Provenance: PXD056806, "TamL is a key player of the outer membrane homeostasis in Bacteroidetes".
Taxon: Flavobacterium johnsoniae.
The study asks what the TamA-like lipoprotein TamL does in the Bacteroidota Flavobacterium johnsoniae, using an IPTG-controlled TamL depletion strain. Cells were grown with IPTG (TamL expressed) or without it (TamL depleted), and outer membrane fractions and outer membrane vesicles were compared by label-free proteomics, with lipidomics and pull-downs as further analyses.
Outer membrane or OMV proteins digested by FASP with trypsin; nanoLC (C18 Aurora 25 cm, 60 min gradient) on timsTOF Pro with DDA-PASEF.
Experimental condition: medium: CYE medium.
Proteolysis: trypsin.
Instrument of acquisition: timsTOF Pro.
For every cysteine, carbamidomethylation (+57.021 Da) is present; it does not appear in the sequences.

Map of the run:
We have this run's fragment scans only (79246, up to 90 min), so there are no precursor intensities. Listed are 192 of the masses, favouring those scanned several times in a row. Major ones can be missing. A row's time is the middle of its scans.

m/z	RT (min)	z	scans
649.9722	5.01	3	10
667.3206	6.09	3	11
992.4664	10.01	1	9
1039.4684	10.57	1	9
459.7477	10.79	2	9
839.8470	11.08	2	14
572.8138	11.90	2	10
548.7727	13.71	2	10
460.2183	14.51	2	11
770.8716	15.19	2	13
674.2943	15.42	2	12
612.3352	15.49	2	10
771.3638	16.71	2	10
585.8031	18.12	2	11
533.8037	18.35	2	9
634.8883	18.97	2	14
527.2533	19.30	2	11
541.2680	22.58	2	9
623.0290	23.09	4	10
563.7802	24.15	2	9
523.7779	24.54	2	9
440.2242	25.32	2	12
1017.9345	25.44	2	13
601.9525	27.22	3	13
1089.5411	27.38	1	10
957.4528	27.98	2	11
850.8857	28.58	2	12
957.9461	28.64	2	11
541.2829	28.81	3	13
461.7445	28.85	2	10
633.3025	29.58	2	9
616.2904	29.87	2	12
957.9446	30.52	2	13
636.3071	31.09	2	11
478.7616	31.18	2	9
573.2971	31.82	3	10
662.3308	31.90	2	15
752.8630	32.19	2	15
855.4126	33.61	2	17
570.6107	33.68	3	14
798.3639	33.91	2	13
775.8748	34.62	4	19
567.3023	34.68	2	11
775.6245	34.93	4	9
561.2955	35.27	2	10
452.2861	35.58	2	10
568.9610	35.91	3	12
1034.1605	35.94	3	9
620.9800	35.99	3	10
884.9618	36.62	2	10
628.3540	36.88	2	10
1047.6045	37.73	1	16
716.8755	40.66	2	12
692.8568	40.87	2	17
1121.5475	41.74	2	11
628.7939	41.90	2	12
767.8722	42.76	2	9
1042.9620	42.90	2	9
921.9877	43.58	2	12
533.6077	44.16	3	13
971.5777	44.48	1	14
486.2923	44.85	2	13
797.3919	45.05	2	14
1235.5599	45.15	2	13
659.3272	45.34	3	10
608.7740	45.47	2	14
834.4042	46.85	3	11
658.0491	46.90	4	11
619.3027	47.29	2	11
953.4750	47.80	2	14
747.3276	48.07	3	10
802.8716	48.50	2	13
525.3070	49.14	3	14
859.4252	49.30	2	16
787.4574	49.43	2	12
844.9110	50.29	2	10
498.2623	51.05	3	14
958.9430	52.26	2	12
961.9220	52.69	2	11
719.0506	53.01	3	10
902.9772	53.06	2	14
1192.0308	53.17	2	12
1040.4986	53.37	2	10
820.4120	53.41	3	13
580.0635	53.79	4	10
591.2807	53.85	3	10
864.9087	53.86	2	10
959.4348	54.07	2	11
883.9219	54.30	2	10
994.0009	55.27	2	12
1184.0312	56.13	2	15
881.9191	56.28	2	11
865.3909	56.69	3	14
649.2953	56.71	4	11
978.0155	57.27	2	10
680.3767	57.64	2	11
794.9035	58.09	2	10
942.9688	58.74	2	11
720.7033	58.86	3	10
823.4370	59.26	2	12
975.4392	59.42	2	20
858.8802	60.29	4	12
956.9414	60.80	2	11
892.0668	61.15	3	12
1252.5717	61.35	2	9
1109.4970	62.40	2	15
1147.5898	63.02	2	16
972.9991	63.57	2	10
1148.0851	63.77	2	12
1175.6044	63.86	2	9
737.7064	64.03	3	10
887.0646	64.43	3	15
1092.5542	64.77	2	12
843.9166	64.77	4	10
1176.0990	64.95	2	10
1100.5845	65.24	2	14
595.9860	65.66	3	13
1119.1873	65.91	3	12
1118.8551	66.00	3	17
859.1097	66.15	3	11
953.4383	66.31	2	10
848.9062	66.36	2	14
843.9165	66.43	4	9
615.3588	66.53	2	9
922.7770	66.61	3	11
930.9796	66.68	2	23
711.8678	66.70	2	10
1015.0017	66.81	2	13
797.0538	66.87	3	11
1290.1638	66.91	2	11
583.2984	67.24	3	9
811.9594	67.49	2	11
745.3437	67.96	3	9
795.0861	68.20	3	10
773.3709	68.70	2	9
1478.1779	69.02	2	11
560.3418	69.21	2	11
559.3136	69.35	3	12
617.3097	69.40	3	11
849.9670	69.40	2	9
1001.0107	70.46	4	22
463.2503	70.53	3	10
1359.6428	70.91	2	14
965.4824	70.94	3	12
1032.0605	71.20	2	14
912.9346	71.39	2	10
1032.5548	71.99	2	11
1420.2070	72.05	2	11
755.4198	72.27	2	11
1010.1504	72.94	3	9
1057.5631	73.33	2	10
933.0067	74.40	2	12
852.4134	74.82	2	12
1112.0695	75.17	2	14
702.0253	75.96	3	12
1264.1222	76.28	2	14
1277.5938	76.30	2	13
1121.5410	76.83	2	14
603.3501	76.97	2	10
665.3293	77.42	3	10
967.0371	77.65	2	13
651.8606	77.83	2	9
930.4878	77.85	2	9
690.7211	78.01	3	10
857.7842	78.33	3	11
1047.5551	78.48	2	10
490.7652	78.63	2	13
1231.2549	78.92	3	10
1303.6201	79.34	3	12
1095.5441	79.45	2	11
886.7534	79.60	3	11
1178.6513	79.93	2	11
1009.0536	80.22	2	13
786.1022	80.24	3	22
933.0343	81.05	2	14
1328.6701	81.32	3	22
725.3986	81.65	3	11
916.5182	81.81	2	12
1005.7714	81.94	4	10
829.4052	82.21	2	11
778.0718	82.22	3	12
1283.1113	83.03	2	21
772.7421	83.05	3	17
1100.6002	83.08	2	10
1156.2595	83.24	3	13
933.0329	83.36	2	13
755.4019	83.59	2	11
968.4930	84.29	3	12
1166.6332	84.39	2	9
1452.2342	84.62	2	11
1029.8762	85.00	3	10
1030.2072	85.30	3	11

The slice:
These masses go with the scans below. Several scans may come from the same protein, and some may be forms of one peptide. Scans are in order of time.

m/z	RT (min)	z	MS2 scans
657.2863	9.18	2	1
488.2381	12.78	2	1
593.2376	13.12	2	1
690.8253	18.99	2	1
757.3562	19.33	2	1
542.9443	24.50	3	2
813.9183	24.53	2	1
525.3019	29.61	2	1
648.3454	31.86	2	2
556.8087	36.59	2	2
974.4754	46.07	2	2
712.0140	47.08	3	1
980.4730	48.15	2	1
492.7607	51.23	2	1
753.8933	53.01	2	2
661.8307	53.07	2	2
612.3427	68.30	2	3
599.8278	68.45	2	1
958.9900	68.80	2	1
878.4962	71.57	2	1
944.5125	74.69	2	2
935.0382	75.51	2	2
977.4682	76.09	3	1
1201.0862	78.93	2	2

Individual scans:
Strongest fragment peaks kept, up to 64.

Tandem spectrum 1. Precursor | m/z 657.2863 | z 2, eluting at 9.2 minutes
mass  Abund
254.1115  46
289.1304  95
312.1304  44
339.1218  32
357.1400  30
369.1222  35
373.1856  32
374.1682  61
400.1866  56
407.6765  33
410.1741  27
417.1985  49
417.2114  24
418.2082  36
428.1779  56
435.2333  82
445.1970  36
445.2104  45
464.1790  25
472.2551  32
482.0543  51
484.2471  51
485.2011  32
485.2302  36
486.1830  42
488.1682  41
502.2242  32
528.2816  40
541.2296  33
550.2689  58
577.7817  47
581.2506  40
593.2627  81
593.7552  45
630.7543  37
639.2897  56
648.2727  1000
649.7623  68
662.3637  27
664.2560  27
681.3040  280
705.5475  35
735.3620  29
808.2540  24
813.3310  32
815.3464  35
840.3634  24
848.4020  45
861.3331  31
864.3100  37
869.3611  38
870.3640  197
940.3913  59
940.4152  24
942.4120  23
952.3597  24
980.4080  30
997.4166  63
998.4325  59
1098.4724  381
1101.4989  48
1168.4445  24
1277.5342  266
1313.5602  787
What each peak is: 435.2333 y3 +CKK, 550.2689 y4 +D, 681.3040 y5 +M, 869.3611 y7 +GM, 940.4152 y8 +A, 997.4166 y9 +G, 1098.4724 y10 +T, 593.2627 y11^2 +S, 374.1682 b4, 445.2104 b5 +A, 502.2242 b6 +G, 418.2082 y3-NH3, 980.4080 y9-NH3, 541.2296 y10-NH3^2, 357.1400 b4-NH3, 428.1779 b5-NH3, 485.2011 b6-NH3, 861.3331 b9-H2O, 417.2114 a5, 648.2727 precursor-H2O^2, 1313.5602 precursor, 289.1304 internal CK
Interpretation: QSTGAGMMDCKK - 99%
Protein: Elongation factor Ts (tsf, A5FJI4)

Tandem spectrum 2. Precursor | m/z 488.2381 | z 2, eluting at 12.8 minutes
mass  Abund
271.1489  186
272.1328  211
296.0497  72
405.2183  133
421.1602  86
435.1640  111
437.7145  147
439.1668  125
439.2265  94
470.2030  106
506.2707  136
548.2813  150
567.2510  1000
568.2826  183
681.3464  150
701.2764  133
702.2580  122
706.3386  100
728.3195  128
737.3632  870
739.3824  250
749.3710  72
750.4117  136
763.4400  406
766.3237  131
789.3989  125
What each peak is: 470.2030 y3 +YCK, 737.3632 y6 +GLP, 437.7145 y7^2 +H, 506.2707 b5
Interpretation: THGLPYCK - 99%
Protein: Glycosyltransferase involved in cell wall bisynthesis (SAMN05444388_105266, A0A1M5P7M4)

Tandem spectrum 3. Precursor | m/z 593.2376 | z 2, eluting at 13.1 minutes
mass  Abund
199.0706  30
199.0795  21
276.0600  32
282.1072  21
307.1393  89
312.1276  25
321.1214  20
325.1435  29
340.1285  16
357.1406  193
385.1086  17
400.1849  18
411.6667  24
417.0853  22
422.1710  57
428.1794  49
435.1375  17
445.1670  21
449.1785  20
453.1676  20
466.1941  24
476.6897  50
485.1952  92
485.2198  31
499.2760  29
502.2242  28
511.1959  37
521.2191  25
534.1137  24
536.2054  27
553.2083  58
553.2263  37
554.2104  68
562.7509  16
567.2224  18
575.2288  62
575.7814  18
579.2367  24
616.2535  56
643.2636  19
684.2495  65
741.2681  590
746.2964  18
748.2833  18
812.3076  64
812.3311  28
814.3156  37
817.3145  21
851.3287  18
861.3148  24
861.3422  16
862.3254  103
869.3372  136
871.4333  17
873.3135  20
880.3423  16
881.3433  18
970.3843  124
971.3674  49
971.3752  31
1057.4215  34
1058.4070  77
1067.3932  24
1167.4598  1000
Relative to scan 1, the neutral mass is about 128.10 Da lighter. Recurring here: scan 1's b6. Shifted by that mass: that scan's y3 to 307.1393 (y2 here), y4 to 422.1710 (y3 here), y5 to 553.2083 (y4 here), y7 to 741.2681 (y6 here), y8 to 812.3076 (y7 here).
What each peak is: 307.1393 y2 +CK, 422.1710 y3 +D, 553.2083 y4 +M, 684.2495 y5 +M, 741.2681 y6 +G, 812.3076 y7 +A, 869.3372 y8 +G, 970.3843 y9 +T, 1057.4215 y10 +S, 502.2242 b6, 851.3287 y8-H2O, 476.6897 y9-H2O^2, 199.0706 b2-NH3, 357.1406 b4-NH3, 428.1794 b5-NH3, 485.1952 b6-NH3, 746.2964 b8-H2O, 861.3148 b9-H2O, 435.1375 internal GMMD
Interpretation: QSTGAGMMDCK - 99%
Protein: Elongation factor Ts (tsf, A5FJI4)

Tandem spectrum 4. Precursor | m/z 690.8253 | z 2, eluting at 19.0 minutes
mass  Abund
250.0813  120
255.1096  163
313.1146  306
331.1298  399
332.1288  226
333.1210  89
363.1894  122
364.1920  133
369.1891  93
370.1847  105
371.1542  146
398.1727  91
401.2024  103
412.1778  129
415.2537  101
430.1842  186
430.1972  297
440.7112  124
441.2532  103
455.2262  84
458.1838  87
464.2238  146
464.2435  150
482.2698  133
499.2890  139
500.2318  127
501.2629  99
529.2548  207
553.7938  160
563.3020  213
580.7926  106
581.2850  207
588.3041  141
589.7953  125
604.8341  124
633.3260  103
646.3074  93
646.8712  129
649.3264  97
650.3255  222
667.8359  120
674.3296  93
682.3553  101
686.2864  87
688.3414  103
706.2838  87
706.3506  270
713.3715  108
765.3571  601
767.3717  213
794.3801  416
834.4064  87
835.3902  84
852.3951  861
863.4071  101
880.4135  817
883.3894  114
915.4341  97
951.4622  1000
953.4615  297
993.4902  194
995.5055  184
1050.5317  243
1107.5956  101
What each peak is: 363.1894 y3 +SEK, 464.2435 y4 +T, 563.3020 y5 +V, 765.3571 y7 +SD, 852.3951 y8 +S, 951.4622 y9 +V, 1050.5317 y10 +V, 589.7953 y11^2 +Q, 633.3260 y12^2 +S, 331.1298 b3 +DSQ, 430.1972 b4 +V, 529.2548 b5 +V, 580.7926 y11-H2O^2, 581.2850 y11-NH3^2, 313.1146 b3-H2O, 412.1778 b4-H2O, 686.2864 b7-NH3
Interpretation: DSQVVSSDVTSEK - 99%
Protein: Uncharacterized protein (Fjoh_0539, A5FMK1)
Probable second peptide in the scan: NGTLISSGTGQTSR (2+, m/z 689.85): 499.2890 b5, 649.3264 y6, 706.3506 y7, 880.4135 y9, 993.4902 y10

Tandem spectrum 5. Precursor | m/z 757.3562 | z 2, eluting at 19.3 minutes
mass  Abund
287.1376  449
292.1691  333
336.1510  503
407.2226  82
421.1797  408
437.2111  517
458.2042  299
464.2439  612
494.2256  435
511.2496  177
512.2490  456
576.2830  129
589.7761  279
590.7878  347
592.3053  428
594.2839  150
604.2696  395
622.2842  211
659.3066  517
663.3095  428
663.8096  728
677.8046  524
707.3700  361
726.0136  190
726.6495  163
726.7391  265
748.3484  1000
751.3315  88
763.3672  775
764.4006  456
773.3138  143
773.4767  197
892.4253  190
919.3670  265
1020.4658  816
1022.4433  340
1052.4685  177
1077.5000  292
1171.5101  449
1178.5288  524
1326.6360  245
What each peak is: 407.2226 y3 +PYK, 464.2439 y4 +G, 592.3053 y5 +Q, 763.3672 y7 +GN, 892.4253 y8 +E, 1020.4658 y9 +Q, 1077.5000 y10 +G, 1178.5288 y11 +T, 589.7761 y11^2, 663.3095 y12^2 +F, 336.1510 b3 +STF, 437.2111 b4 +T, 494.2256 b5 +G, 622.2842 b6 +Q, 751.3315 b7 +E, 604.2696 b6-H2O, 594.2839 a6, 748.3484 precursor-H2O^2, 287.1376 internal TGQ
Interpretation: STFTGQEGNQGPYK - 90%
Protein: Uncharacterized protein (Fjoh_0539, A5FMK1)

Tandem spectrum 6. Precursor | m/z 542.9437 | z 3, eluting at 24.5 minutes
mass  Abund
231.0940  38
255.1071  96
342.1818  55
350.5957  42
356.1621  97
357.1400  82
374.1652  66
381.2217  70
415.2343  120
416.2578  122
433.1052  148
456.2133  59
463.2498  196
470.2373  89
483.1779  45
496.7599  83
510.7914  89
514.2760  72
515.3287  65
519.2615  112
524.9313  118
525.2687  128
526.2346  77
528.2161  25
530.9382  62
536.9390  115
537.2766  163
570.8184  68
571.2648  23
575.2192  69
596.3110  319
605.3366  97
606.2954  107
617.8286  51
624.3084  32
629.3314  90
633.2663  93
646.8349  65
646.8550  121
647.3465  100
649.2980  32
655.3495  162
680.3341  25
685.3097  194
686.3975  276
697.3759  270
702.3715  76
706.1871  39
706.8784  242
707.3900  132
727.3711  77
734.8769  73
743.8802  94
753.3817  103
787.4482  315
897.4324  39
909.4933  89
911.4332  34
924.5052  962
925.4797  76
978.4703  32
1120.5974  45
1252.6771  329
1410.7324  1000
What each peak is: 416.2578 y3 +QLR, 515.3287 y4 +V, 686.3975 y6 +GN, 787.4482 y7 +T, 924.5052 y8 +H, 1252.6771 y11 +NTI, 655.3495 y12^2 +G, 1410.7324 y13 +T, 606.2954 b12^2, 510.7914 y9-NH3^2, 617.8286 y11-H2O^2, 646.8349 y12-NH3^2, 697.3759 y13-NH3^2, 357.1400 b4-H2O, 685.3097 b7-H2O, 536.9390 precursor-H2O^3, 537.2766 precursor-NH3^3, 374.1652 internal TGNT
Interpretation: SETGNTIHTGNVQLR - 99%
Protein: Uncharacterized protein (Fjoh_0539, A5FMK1)

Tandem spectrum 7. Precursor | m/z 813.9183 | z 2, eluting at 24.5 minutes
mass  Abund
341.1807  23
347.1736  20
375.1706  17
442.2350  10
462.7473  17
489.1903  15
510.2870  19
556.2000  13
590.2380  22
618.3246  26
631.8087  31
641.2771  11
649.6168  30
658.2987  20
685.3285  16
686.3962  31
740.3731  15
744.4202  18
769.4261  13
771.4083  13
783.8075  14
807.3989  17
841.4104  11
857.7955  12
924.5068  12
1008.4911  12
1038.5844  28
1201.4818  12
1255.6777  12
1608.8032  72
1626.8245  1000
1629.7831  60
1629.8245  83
What each peak is: 686.3962 y6, 924.5068 y8 +HT, 462.7473 y8^2, 489.1903 b5, 590.2380 b6 +T, 769.4261 y7-H2O, 510.2870 y9-H2O^2, 618.3246 y11-NH3^2, 685.3285 b7-H2O
Interpretation: SETGNTIHTGNVQLR - 90%
Protein: Uncharacterized protein (Fjoh_0539, A5FMK1)

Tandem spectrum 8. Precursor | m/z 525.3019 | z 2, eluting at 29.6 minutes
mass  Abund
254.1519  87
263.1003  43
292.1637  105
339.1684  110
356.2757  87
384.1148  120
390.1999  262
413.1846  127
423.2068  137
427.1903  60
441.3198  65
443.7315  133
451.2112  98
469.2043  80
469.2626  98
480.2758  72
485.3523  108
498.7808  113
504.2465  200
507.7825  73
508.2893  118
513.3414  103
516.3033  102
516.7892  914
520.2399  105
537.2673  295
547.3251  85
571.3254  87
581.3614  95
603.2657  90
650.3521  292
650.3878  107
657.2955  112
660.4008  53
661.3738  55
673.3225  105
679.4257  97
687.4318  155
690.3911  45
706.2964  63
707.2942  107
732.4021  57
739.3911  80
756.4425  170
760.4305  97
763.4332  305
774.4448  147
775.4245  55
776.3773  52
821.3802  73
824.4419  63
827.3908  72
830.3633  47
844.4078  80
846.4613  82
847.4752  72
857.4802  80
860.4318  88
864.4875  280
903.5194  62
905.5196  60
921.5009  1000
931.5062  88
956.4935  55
What each peak is: 390.1999 y3 +NEK, 537.2673 y4 +F, 650.3521 y5 +L, 763.4332 y6 +L, 864.4875 y7 +T, 921.5009 y8 +G, 513.3414 b5, 660.4008 b6 +F, 774.4448 b7 +N, 520.2399 y4-NH3, 846.4613 y7-H2O, 756.4425 b7-H2O, 443.7315 b8-NH3^2, 516.3033 precursor-H2O^2, 516.7892 precursor-NH3^2, 504.2465 internal LFNE
Interpretation: KGTLLFNEK - 99%
Protein: Uncharacterized protein (Fjoh_0539, A5FMK1)

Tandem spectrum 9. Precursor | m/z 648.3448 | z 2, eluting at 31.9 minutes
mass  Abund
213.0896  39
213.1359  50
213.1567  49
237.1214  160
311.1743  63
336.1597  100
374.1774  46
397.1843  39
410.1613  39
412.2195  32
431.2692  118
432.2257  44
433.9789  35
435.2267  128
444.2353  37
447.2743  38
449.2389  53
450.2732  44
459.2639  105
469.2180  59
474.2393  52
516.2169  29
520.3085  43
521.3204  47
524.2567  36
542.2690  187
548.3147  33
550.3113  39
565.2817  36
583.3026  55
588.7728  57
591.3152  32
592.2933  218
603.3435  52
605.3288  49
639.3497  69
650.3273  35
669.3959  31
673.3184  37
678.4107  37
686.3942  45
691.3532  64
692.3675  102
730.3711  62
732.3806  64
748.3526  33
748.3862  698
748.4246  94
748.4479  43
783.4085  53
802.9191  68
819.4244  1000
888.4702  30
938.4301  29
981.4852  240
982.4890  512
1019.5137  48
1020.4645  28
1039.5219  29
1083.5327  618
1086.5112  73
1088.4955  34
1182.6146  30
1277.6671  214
What each peak is: 592.2933 y5, 691.3532 y6 +V, 748.3862 y7 +G, 819.4244 y8 +A, 982.4890 y9 +Y, 1083.5327 y10 +T, 542.2690 y10^2, 1182.6146 y11 +V, 213.1567 b2 +LV, 548.3147 b5 +TYA, 605.3288 b6 +G, 730.3711 y7-H2O, 459.2639 b4-H2O, 686.3942 b7-H2O, 888.4702 b9-H2O, 639.3497 precursor-H2O^2, 435.2267 internal VTYA
Interpretation: LVTYAGVTTENK - 99%
Protein: Uncharacterized protein (Fjoh_0539, A5FMK1)

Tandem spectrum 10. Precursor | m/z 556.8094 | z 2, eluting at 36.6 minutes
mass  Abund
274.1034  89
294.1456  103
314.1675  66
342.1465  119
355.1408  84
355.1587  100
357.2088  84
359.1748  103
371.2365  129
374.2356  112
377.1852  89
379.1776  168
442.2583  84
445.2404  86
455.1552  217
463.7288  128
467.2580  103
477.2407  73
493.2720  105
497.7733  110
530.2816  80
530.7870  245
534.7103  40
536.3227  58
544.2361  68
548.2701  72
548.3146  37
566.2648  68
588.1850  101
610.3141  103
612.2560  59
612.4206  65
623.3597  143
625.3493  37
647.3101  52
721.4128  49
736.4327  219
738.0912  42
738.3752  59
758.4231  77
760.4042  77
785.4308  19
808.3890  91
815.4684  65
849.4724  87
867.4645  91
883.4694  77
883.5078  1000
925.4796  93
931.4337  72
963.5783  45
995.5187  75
What each peak is: 536.3227 y4, 623.3597 y5 +S, 736.4327 y6 +L, 883.5078 y7 +F, 442.2583 y7^2, 377.1852 b3 +TQF, 497.7733 y8-NH3^2, 359.1748 b3-H2O
Interpretation: TQFLSFNKK - 99%
Protein: Uncharacterized protein (Fjoh_0539, A5FMK1)

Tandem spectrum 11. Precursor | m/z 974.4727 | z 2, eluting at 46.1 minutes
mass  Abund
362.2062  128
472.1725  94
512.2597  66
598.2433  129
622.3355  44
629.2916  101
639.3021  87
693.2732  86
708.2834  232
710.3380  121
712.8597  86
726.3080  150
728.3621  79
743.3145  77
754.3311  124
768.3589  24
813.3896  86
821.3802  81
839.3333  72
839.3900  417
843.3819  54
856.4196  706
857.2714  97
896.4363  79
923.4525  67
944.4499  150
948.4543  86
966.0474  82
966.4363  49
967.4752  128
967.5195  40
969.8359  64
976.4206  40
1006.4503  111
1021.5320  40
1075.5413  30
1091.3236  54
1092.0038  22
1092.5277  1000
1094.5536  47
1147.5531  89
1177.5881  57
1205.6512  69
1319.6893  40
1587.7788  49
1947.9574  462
What each peak is: 362.2062 y3 +SQK, 639.3021 y6 +GGY, 754.3311 y7 +D, 1092.5277 y10 +PLQ, 629.2916 b6, 856.4196 b8 +NI, 726.3080 b7-NH3, 839.3900 b8-NH3, 1177.5881 b11-NH3
Interpretation: ASLQDNNIPLQDGGYSQK - 90%
Protein: Uncharacterized protein (Fjoh_0539, A5FMK1)

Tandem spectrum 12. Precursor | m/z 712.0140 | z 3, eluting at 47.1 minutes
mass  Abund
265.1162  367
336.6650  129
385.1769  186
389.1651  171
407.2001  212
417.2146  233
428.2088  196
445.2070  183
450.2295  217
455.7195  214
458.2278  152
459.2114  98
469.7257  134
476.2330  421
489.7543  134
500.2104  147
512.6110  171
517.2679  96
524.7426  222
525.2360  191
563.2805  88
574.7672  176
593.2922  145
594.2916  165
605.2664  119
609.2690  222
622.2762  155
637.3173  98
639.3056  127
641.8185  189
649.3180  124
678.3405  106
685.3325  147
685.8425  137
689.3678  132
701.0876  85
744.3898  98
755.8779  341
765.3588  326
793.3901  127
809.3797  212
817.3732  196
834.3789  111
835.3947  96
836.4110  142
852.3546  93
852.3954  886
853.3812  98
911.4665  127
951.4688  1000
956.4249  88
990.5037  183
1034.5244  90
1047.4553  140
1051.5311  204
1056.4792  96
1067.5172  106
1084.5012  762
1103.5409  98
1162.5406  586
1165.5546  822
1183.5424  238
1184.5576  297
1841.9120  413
Relative to scan 4, this peptide measures about 753.38 Da heavier. Shared peaks include that scan's y7, y8 and y9. Shifted by that mass: scan 4's b3 to 1084.5012 (b9 here).
What each peak is: 678.3405 y6, 765.3588 y7 +S, 852.3954 y8 +S, 951.4688 y9 +V, 476.2330 y9^2, 836.4110 y15^2, 1841.9120 y17 +GL, 956.4249 b8, 1084.5012 b9 +Q, 1183.5424 b10 +V, 641.8185 b11^2 +V, 685.3325 b12^2 +S, 834.3789 y8-H2O, 445.2070 b4-H2O, 469.7257 b8-H2O^2, 1165.5546 b10-H2O, 265.1162 a2, 1067.5172 precursor^2, 389.1651 internal VSSD
Interpretation: EYGLYKDSQVVSSDVTSEK - 90%
Protein: Uncharacterized protein (Fjoh_0539, A5FMK1)

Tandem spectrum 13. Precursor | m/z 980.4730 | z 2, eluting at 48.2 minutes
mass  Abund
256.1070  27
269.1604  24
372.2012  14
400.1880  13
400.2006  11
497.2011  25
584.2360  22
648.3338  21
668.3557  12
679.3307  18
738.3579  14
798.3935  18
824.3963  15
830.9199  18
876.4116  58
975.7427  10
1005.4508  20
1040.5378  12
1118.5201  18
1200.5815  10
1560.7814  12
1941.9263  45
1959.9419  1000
What each peak is: 876.4116 y7, 1005.4508 y8 +E, 1118.5201 y9 +I, 400.2006 b3 +NWV, 584.2360 b6-NH3, 824.3963 b8-H2O, 372.2012 a3, 1959.9419 precursor
Interpretation: NWVGGSLQIEDNQEKDK - 90%
Protein: Uncharacterized protein (Fjoh_0539, A5FMK1)

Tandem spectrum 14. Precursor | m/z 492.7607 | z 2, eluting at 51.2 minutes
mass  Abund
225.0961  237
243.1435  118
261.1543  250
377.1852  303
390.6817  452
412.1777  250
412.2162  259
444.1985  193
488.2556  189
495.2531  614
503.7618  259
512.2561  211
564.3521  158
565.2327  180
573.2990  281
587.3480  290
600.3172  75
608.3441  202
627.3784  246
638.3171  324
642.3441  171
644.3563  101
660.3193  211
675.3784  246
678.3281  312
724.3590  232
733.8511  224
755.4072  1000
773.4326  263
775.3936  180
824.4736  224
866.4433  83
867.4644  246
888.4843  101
Compared with scan 10, the neutral mass is about 128.10 Da lighter. The peaks in common include scan 10's b3. Shifted by that mass: scan 10's y5 to 495.2531 (y4 here), y6 to 608.3441 (y5 here), y7 to 755.4072 (y6 here).
What each peak is: 261.1543 y2 +NK, 495.2531 y4 +SF, 608.3441 y5 +L, 755.4072 y6 +F, 377.1852 b3 +TQF, 724.3590 b6 +LSF, 243.1435 y2-H2O, 866.4433 y7-NH3
Interpretation: TQFLSFNK - 99%
Protein: Uncharacterized protein (Fjoh_0539, A5FMK1)

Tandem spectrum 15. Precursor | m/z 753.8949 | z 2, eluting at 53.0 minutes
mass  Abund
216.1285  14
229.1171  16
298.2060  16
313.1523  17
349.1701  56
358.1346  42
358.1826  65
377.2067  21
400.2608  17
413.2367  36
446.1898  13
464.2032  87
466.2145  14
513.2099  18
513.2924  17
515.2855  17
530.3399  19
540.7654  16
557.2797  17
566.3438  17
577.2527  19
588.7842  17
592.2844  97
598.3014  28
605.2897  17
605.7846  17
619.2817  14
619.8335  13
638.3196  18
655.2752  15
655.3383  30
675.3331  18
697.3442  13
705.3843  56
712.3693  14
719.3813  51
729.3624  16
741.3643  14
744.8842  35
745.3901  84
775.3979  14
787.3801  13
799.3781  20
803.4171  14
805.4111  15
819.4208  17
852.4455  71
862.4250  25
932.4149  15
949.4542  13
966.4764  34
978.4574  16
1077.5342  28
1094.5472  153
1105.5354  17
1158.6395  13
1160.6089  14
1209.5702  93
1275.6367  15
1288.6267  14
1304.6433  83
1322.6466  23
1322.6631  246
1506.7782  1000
What each peak is: 349.1701 y3 +DSK, 464.2032 y4 +D, 592.2844 y5 +K, 705.3843 y6 +I, 852.4455 y7 +F, 966.4764 y8 +N, 1094.5472 y9 +Q, 1209.5702 y10 +D, 605.2897 y10^2, 1322.6631 y11 +L, 413.2367 b4, 655.3383 b6 +QN, 446.1898 y4-H2O, 949.4542 y8-NH3, 1077.5342 y9-NH3, 1304.6433 y11-H2O, 638.3196 b6-NH3, 513.2924 b9-H2O^2, 744.8842 precursor-H2O^2, 745.3901 precursor-NH3^2, 1506.7782 precursor, 229.1171 internal LD, 358.1346 internal DQN
Interpretation: ALLDQNFIKDDSK - 99%
Protein: Elongation factor Ts (tsf, A5FJI4)

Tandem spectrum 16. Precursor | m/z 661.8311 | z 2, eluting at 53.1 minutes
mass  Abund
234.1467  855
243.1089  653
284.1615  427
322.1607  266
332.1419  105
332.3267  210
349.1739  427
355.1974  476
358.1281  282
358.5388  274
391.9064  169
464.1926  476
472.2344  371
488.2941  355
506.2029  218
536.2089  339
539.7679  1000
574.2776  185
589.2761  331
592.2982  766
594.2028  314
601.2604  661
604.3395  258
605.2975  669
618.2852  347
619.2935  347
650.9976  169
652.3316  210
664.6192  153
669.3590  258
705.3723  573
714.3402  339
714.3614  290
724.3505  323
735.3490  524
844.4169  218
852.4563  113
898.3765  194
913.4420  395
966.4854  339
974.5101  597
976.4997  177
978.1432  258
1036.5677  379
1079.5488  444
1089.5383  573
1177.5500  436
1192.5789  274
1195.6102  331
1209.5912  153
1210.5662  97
Compared with scan 15, the neutral mass is about 184.13 Da lighter. Shared peaks include that scan's y3, y4, y5, y6, y7, y8, y10 and y10^2.
What each peak is: 234.1467 y2 +SK, 349.1739 y3 +D, 464.1926 y4 +D, 592.2982 y5 +K, 705.3723 y6 +I, 852.4563 y7 +F, 966.4854 y8 +N, 1209.5912 y10 +DQ, 605.2975 y10^2, 618.2852 b5, 974.5101 b8 +IKD, 1089.5383 b9 +D, 332.1419 y3-NH3, 574.2776 y5-H2O, 1192.5789 y10-NH3, 601.2604 b5-NH3, 714.3402 b6-NH3
Interpretation: LDQNFIKDDSK - 99%
Protein: Elongation factor Ts (tsf, A5FJI4)

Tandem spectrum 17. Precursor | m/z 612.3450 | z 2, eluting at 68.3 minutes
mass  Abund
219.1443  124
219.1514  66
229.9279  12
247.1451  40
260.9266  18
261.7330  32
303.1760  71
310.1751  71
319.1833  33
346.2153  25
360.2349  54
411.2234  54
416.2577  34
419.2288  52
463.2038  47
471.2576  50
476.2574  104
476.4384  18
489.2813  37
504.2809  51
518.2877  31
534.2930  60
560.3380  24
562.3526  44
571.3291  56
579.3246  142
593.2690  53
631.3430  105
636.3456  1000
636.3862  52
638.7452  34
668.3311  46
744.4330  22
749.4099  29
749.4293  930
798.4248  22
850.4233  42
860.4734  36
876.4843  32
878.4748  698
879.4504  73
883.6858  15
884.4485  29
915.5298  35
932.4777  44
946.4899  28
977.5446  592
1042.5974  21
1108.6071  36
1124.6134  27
What each peak is: 303.1760 y2 +QR, 416.2577 y3 +L, 579.3246 y4 +Y, 636.3456 y5 +G, 749.4293 y6 +L, 878.4748 y7 +E, 977.5446 y8 +V, 489.2813 y8^2, 1124.6134 y9 +F, 247.1451 b2 +VF, 346.2153 b3 +V, 860.4734 y7-H2O, 219.1514 a2
Interpretation: VFVELGYLQR - 99%
Protein: Uncharacterized protein (Fjoh_0539, A5FMK1)

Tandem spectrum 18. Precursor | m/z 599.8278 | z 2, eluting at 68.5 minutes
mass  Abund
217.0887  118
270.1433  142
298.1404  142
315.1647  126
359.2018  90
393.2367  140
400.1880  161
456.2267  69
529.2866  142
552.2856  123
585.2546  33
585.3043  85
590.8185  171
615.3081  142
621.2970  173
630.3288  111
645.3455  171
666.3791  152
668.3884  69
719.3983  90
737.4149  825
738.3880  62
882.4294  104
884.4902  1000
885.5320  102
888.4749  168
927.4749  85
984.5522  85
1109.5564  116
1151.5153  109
What each peak is: 666.3791 y6, 737.4149 y7 +A, 884.4902 y8 +F, 315.1647 b3 +TNV, 719.3983 y7-H2O, 298.1404 b3-NH3, 590.8185 precursor-H2O^2
Interpretation: TNVFASVSFVK - 90%
Protein: Uncharacterized protein (Fjoh_0539, A5FMK1)

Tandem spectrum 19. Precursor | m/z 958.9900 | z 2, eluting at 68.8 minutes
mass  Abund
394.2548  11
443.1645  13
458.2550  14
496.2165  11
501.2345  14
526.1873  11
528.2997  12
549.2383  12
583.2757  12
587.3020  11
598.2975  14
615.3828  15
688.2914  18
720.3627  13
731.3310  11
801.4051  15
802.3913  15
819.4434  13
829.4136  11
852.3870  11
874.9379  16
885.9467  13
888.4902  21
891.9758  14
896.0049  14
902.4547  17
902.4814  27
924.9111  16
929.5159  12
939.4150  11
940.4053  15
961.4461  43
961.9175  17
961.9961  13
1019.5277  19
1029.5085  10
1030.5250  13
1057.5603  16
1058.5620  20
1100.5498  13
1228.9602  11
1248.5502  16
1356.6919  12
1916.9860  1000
What each peak is: 615.3828 y5, 888.4902 y8 +ASD, 458.2550 b4, 587.3020 b5 +E, 801.4051 b7 +DV, 1029.5085 b9 +VE, 1100.5498 b10 +A, 829.4136 b15^2, 885.9467 b16^2 +L, 1916.9860 precursor
Interpretation: DKTIEDVVEASDQLNLK - 90%
Protein: HD domain-containing protein (SAMN05444388_11079, A0A1M5SPF7)

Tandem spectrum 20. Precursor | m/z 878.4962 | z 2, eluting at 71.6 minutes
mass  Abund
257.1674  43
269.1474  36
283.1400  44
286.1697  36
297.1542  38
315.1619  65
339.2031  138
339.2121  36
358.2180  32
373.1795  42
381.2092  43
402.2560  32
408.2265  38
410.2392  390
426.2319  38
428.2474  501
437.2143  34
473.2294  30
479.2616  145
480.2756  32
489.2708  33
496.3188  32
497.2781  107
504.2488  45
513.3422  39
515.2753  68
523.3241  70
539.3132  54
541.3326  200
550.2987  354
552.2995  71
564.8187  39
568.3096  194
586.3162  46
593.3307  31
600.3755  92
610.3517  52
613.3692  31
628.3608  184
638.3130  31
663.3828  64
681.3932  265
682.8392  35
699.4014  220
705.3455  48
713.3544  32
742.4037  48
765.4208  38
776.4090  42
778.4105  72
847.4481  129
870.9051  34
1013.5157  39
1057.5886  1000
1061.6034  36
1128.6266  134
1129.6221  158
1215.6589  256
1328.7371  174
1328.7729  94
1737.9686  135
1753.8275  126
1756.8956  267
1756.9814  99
What each peak is: 776.4090 y7, 847.4481 y8 +A, 1057.5886 y10 +PI, 1128.6266 y11 +A, 564.8187 y11^2, 1215.6589 y12 +S, 1328.7371 y13 +I, 428.2474 b5, 541.3326 b6 +I, 628.3608 b7 +S, 699.4014 b8 +A, 742.4037 y15-NH3^2, 339.2031 b4-H2O, 410.2392 b5-H2O, 523.3241 b6-H2O, 610.3517 b7-H2O, 681.3932 b8-H2O, 1129.6221 y11 isotope
Interpretation: AALTAISAPIANAETLTK - 90%
Protein: Elongation factor Ts (tsf, A5FJI4)

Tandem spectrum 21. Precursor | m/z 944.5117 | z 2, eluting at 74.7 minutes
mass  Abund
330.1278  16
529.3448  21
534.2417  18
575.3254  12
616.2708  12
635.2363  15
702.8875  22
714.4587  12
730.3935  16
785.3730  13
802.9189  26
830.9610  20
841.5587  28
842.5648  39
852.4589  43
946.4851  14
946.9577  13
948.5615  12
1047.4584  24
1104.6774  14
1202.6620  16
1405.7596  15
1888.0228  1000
What each peak is: 529.3448 y4, 841.5587 y7 +KAI, 702.8875 y12^2, 802.9189 y14^2 +EA, 852.4589 y15^2 +V, 785.3730 b8, 1047.4584 b10 +FD, 1888.0228 precursor
Interpretation: ALVEAEGDFDKAIQILR - 90%
Protein: Elongation factor Ts (tsf, A5FJI4)

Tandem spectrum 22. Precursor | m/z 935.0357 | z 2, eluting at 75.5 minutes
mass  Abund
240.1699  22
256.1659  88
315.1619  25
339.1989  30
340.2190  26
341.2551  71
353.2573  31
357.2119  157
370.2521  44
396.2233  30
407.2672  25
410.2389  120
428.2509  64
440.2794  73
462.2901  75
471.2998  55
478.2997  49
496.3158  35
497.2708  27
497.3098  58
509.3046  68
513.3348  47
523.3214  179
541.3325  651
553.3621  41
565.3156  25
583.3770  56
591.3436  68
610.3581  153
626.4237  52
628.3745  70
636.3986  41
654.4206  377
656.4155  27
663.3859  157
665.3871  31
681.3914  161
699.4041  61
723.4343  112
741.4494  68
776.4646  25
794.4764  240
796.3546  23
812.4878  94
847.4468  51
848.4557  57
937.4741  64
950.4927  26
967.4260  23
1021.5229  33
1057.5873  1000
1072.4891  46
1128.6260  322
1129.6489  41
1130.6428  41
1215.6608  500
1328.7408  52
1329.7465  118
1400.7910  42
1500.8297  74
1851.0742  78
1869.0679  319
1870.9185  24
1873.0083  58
Against scan 20, this peptide measures about 113.08 Da heavier. Shared peaks include that scan's y8, y10, y11, y12 and y13. Moved by the same mass: scan 20's b5 to 541.3325 (b6 here), b6 to 654.4206 (b7 here), b7 to 741.4494 (b8 here), b8 to 812.4878 (b9 here).
What each peak is: 462.2901 y4, 847.4468 y8, 1057.5873 y10 +PI, 1128.6260 y11 +A, 1215.6608 y12 +S, 1328.7408 y13 +I, 1500.8297 y15 +TA, 256.1659 b3 +IAA, 541.3325 b6 +LTA, 654.4206 b7 +I, 741.4494 b8 +S, 812.4878 b9 +A, 523.3214 b6-H2O, 723.4343 b8-H2O, 794.4764 b9-H2O, 626.4237 a7, 1869.0679 precursor, 357.2119 internal AALT, 396.2233 internal PIAN
Interpretation: IAALTAISAPIANAETLTK - 99%
Protein: Elongation factor Ts (tsf, A5FJI4)

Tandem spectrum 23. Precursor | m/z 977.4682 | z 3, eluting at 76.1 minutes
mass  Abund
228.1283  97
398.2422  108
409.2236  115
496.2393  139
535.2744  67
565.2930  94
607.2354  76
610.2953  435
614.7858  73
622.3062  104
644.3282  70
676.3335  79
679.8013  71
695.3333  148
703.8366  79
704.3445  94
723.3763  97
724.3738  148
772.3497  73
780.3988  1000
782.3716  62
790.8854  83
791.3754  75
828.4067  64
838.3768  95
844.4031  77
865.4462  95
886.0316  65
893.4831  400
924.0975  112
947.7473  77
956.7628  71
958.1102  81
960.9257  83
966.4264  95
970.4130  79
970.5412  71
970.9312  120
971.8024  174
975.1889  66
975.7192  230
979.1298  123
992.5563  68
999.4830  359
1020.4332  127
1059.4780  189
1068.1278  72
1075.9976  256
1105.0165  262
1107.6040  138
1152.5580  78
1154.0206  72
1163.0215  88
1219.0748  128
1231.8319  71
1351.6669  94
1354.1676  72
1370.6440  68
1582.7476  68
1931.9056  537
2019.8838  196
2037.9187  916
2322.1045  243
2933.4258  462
What each peak is: 409.2236 y3 +SFR, 610.2953 y5 +NS, 723.3763 y6 +L, 780.3988 y7 +G, 893.4831 y8 +L, 992.5563 y9 +V, 844.4031 y15^2, 1931.9056 y17 +PF, 772.3497 b7, 999.4830 b9 +LN, 622.3062 b11^2 +PF, 703.8366 b12^2 +Y, 2037.9187 b18, 1075.9976 b19^2 +L, 695.3333 b12-NH3^2, 960.9257 b17-H2O^2, 2019.8838 b18-H2O, 1152.5580 b21-NH3^2, 971.8024 precursor-NH3^3, 398.2422 internal LGLN, 704.3445 b12^2 isotope
Interpretation: SNGDRLELNPFYSSDENVLGLNSSFR - 90%
Protein: Uncharacterized protein (Fjoh_0539, A5FMK1)

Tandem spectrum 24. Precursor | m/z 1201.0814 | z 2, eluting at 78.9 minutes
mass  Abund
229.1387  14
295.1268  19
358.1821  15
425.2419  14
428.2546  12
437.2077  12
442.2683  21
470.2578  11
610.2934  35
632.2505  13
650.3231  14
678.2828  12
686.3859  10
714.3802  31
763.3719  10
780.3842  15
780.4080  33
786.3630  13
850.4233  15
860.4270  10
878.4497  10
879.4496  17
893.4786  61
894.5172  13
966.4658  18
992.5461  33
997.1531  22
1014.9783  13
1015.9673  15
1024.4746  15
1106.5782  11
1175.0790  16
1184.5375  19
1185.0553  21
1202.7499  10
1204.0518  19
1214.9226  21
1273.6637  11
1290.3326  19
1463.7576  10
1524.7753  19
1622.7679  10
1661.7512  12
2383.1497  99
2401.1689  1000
Compared with scan 23, this peptide measures about 529.23 Da lighter. The peaks in common include that scan's y5, y7, y8 and y9. Moved by the same mass: that scan's b9 to 470.2578 (b4 here).
What each peak is: 610.2934 y5, 780.4080 y7 +GL, 893.4786 y8 +L, 992.5461 y9 +V, 1106.5782 y10 +N, 966.4658 y17^2, 470.2578 b4, 714.3802 b6 +PF, 763.3719 y7-NH3, 1014.9783 y18-NH3^2, 860.4270 b7-NH3, 1661.7512 b15-NH3, 686.3859 a6, 2401.1689 precursor
Interpretation: LELNPFYSSDENVLGLNSSFR - 90%
Protein: Uncharacterized protein (Fjoh_0539, A5FMK1)

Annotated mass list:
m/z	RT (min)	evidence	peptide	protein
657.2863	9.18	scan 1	QSTGAGMMDCKK	tsf
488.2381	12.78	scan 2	THGLPYCK	Glycosyltransferase involved in cell wall bisynthesis (A0A1M5P7M4)
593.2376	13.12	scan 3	QSTGAGMMDCK	tsf
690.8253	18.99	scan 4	DSQVVSSDVTSEK	Uncharacterized protein (A5FMK1)
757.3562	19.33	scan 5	STFTGQEGNQGPYK	Uncharacterized protein (A5FMK1)
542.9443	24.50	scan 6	SETGNTIHTGNVQLR	Uncharacterized protein (A5FMK1)
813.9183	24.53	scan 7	SETGNTIHTGNVQLR	Uncharacterized protein (A5FMK1)
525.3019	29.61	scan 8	KGTLLFNEK	Uncharacterized protein (A5FMK1)
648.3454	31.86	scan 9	LVTYAGVTTENK	Uncharacterized protein (A5FMK1)
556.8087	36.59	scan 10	TQFLSFNKK	Uncharacterized protein (A5FMK1)
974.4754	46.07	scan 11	ASLQDNNIPLQDGGYSQK	Uncharacterized protein (A5FMK1)
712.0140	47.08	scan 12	EYGLYKDSQVVSSDVTSEK	Uncharacterized protein (A5FMK1)
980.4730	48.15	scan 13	NWVGGSLQIEDNQEKDK	Uncharacterized protein (A5FMK1)
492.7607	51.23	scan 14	TQFLSFNK	Uncharacterized protein (A5FMK1)
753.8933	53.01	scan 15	ALLDQNFIKDDSK	tsf
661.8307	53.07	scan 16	LDQNFIKDDSK	tsf
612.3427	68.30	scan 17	VFVELGYLQR	Uncharacterized protein (A5FMK1)
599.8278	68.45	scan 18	TNVFASVSFVK	Uncharacterized protein (A5FMK1)
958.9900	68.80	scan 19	DKTIEDVVEASDQLNLK	HD domain-containing protein (A0A1M5SPF7)
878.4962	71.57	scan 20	AALTAISAPIANAETLTK	tsf
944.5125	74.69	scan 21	ALVEAEGDFDKAIQILR	tsf
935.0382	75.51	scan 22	IAALTAISAPIANAETLTK	tsf
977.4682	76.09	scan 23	SNGDRLELNPFYSSDENVLGLNSSFR	Uncharacterized protein (A5FMK1)
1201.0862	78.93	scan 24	LELNPFYSSDENVLGLNSSFR	Uncharacterized protein (A5FMK1)

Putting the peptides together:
- Scans 1, 3, 15, 16, 20, 21 and 22: 7 peptides of Elongation factor Ts (tsf, A5FJI4). These scans cover residues 14-42, 158-176 and 286-298 of its 320 residues.
- Scans 4, 5, 6, 7, 8, 9, 10, 11, 12, 13, 14, 17, 18, 23 and 24: 14 peptides of Uncharacterized protein (Fjoh_0539, A5FMK1). These scans cover residues 71-79, 101-119, 177-194, 224-232, 249-259, 265-278, 349-360, 675-691, 718-727, 910-935 and 1126-1140 of its 1143 residues.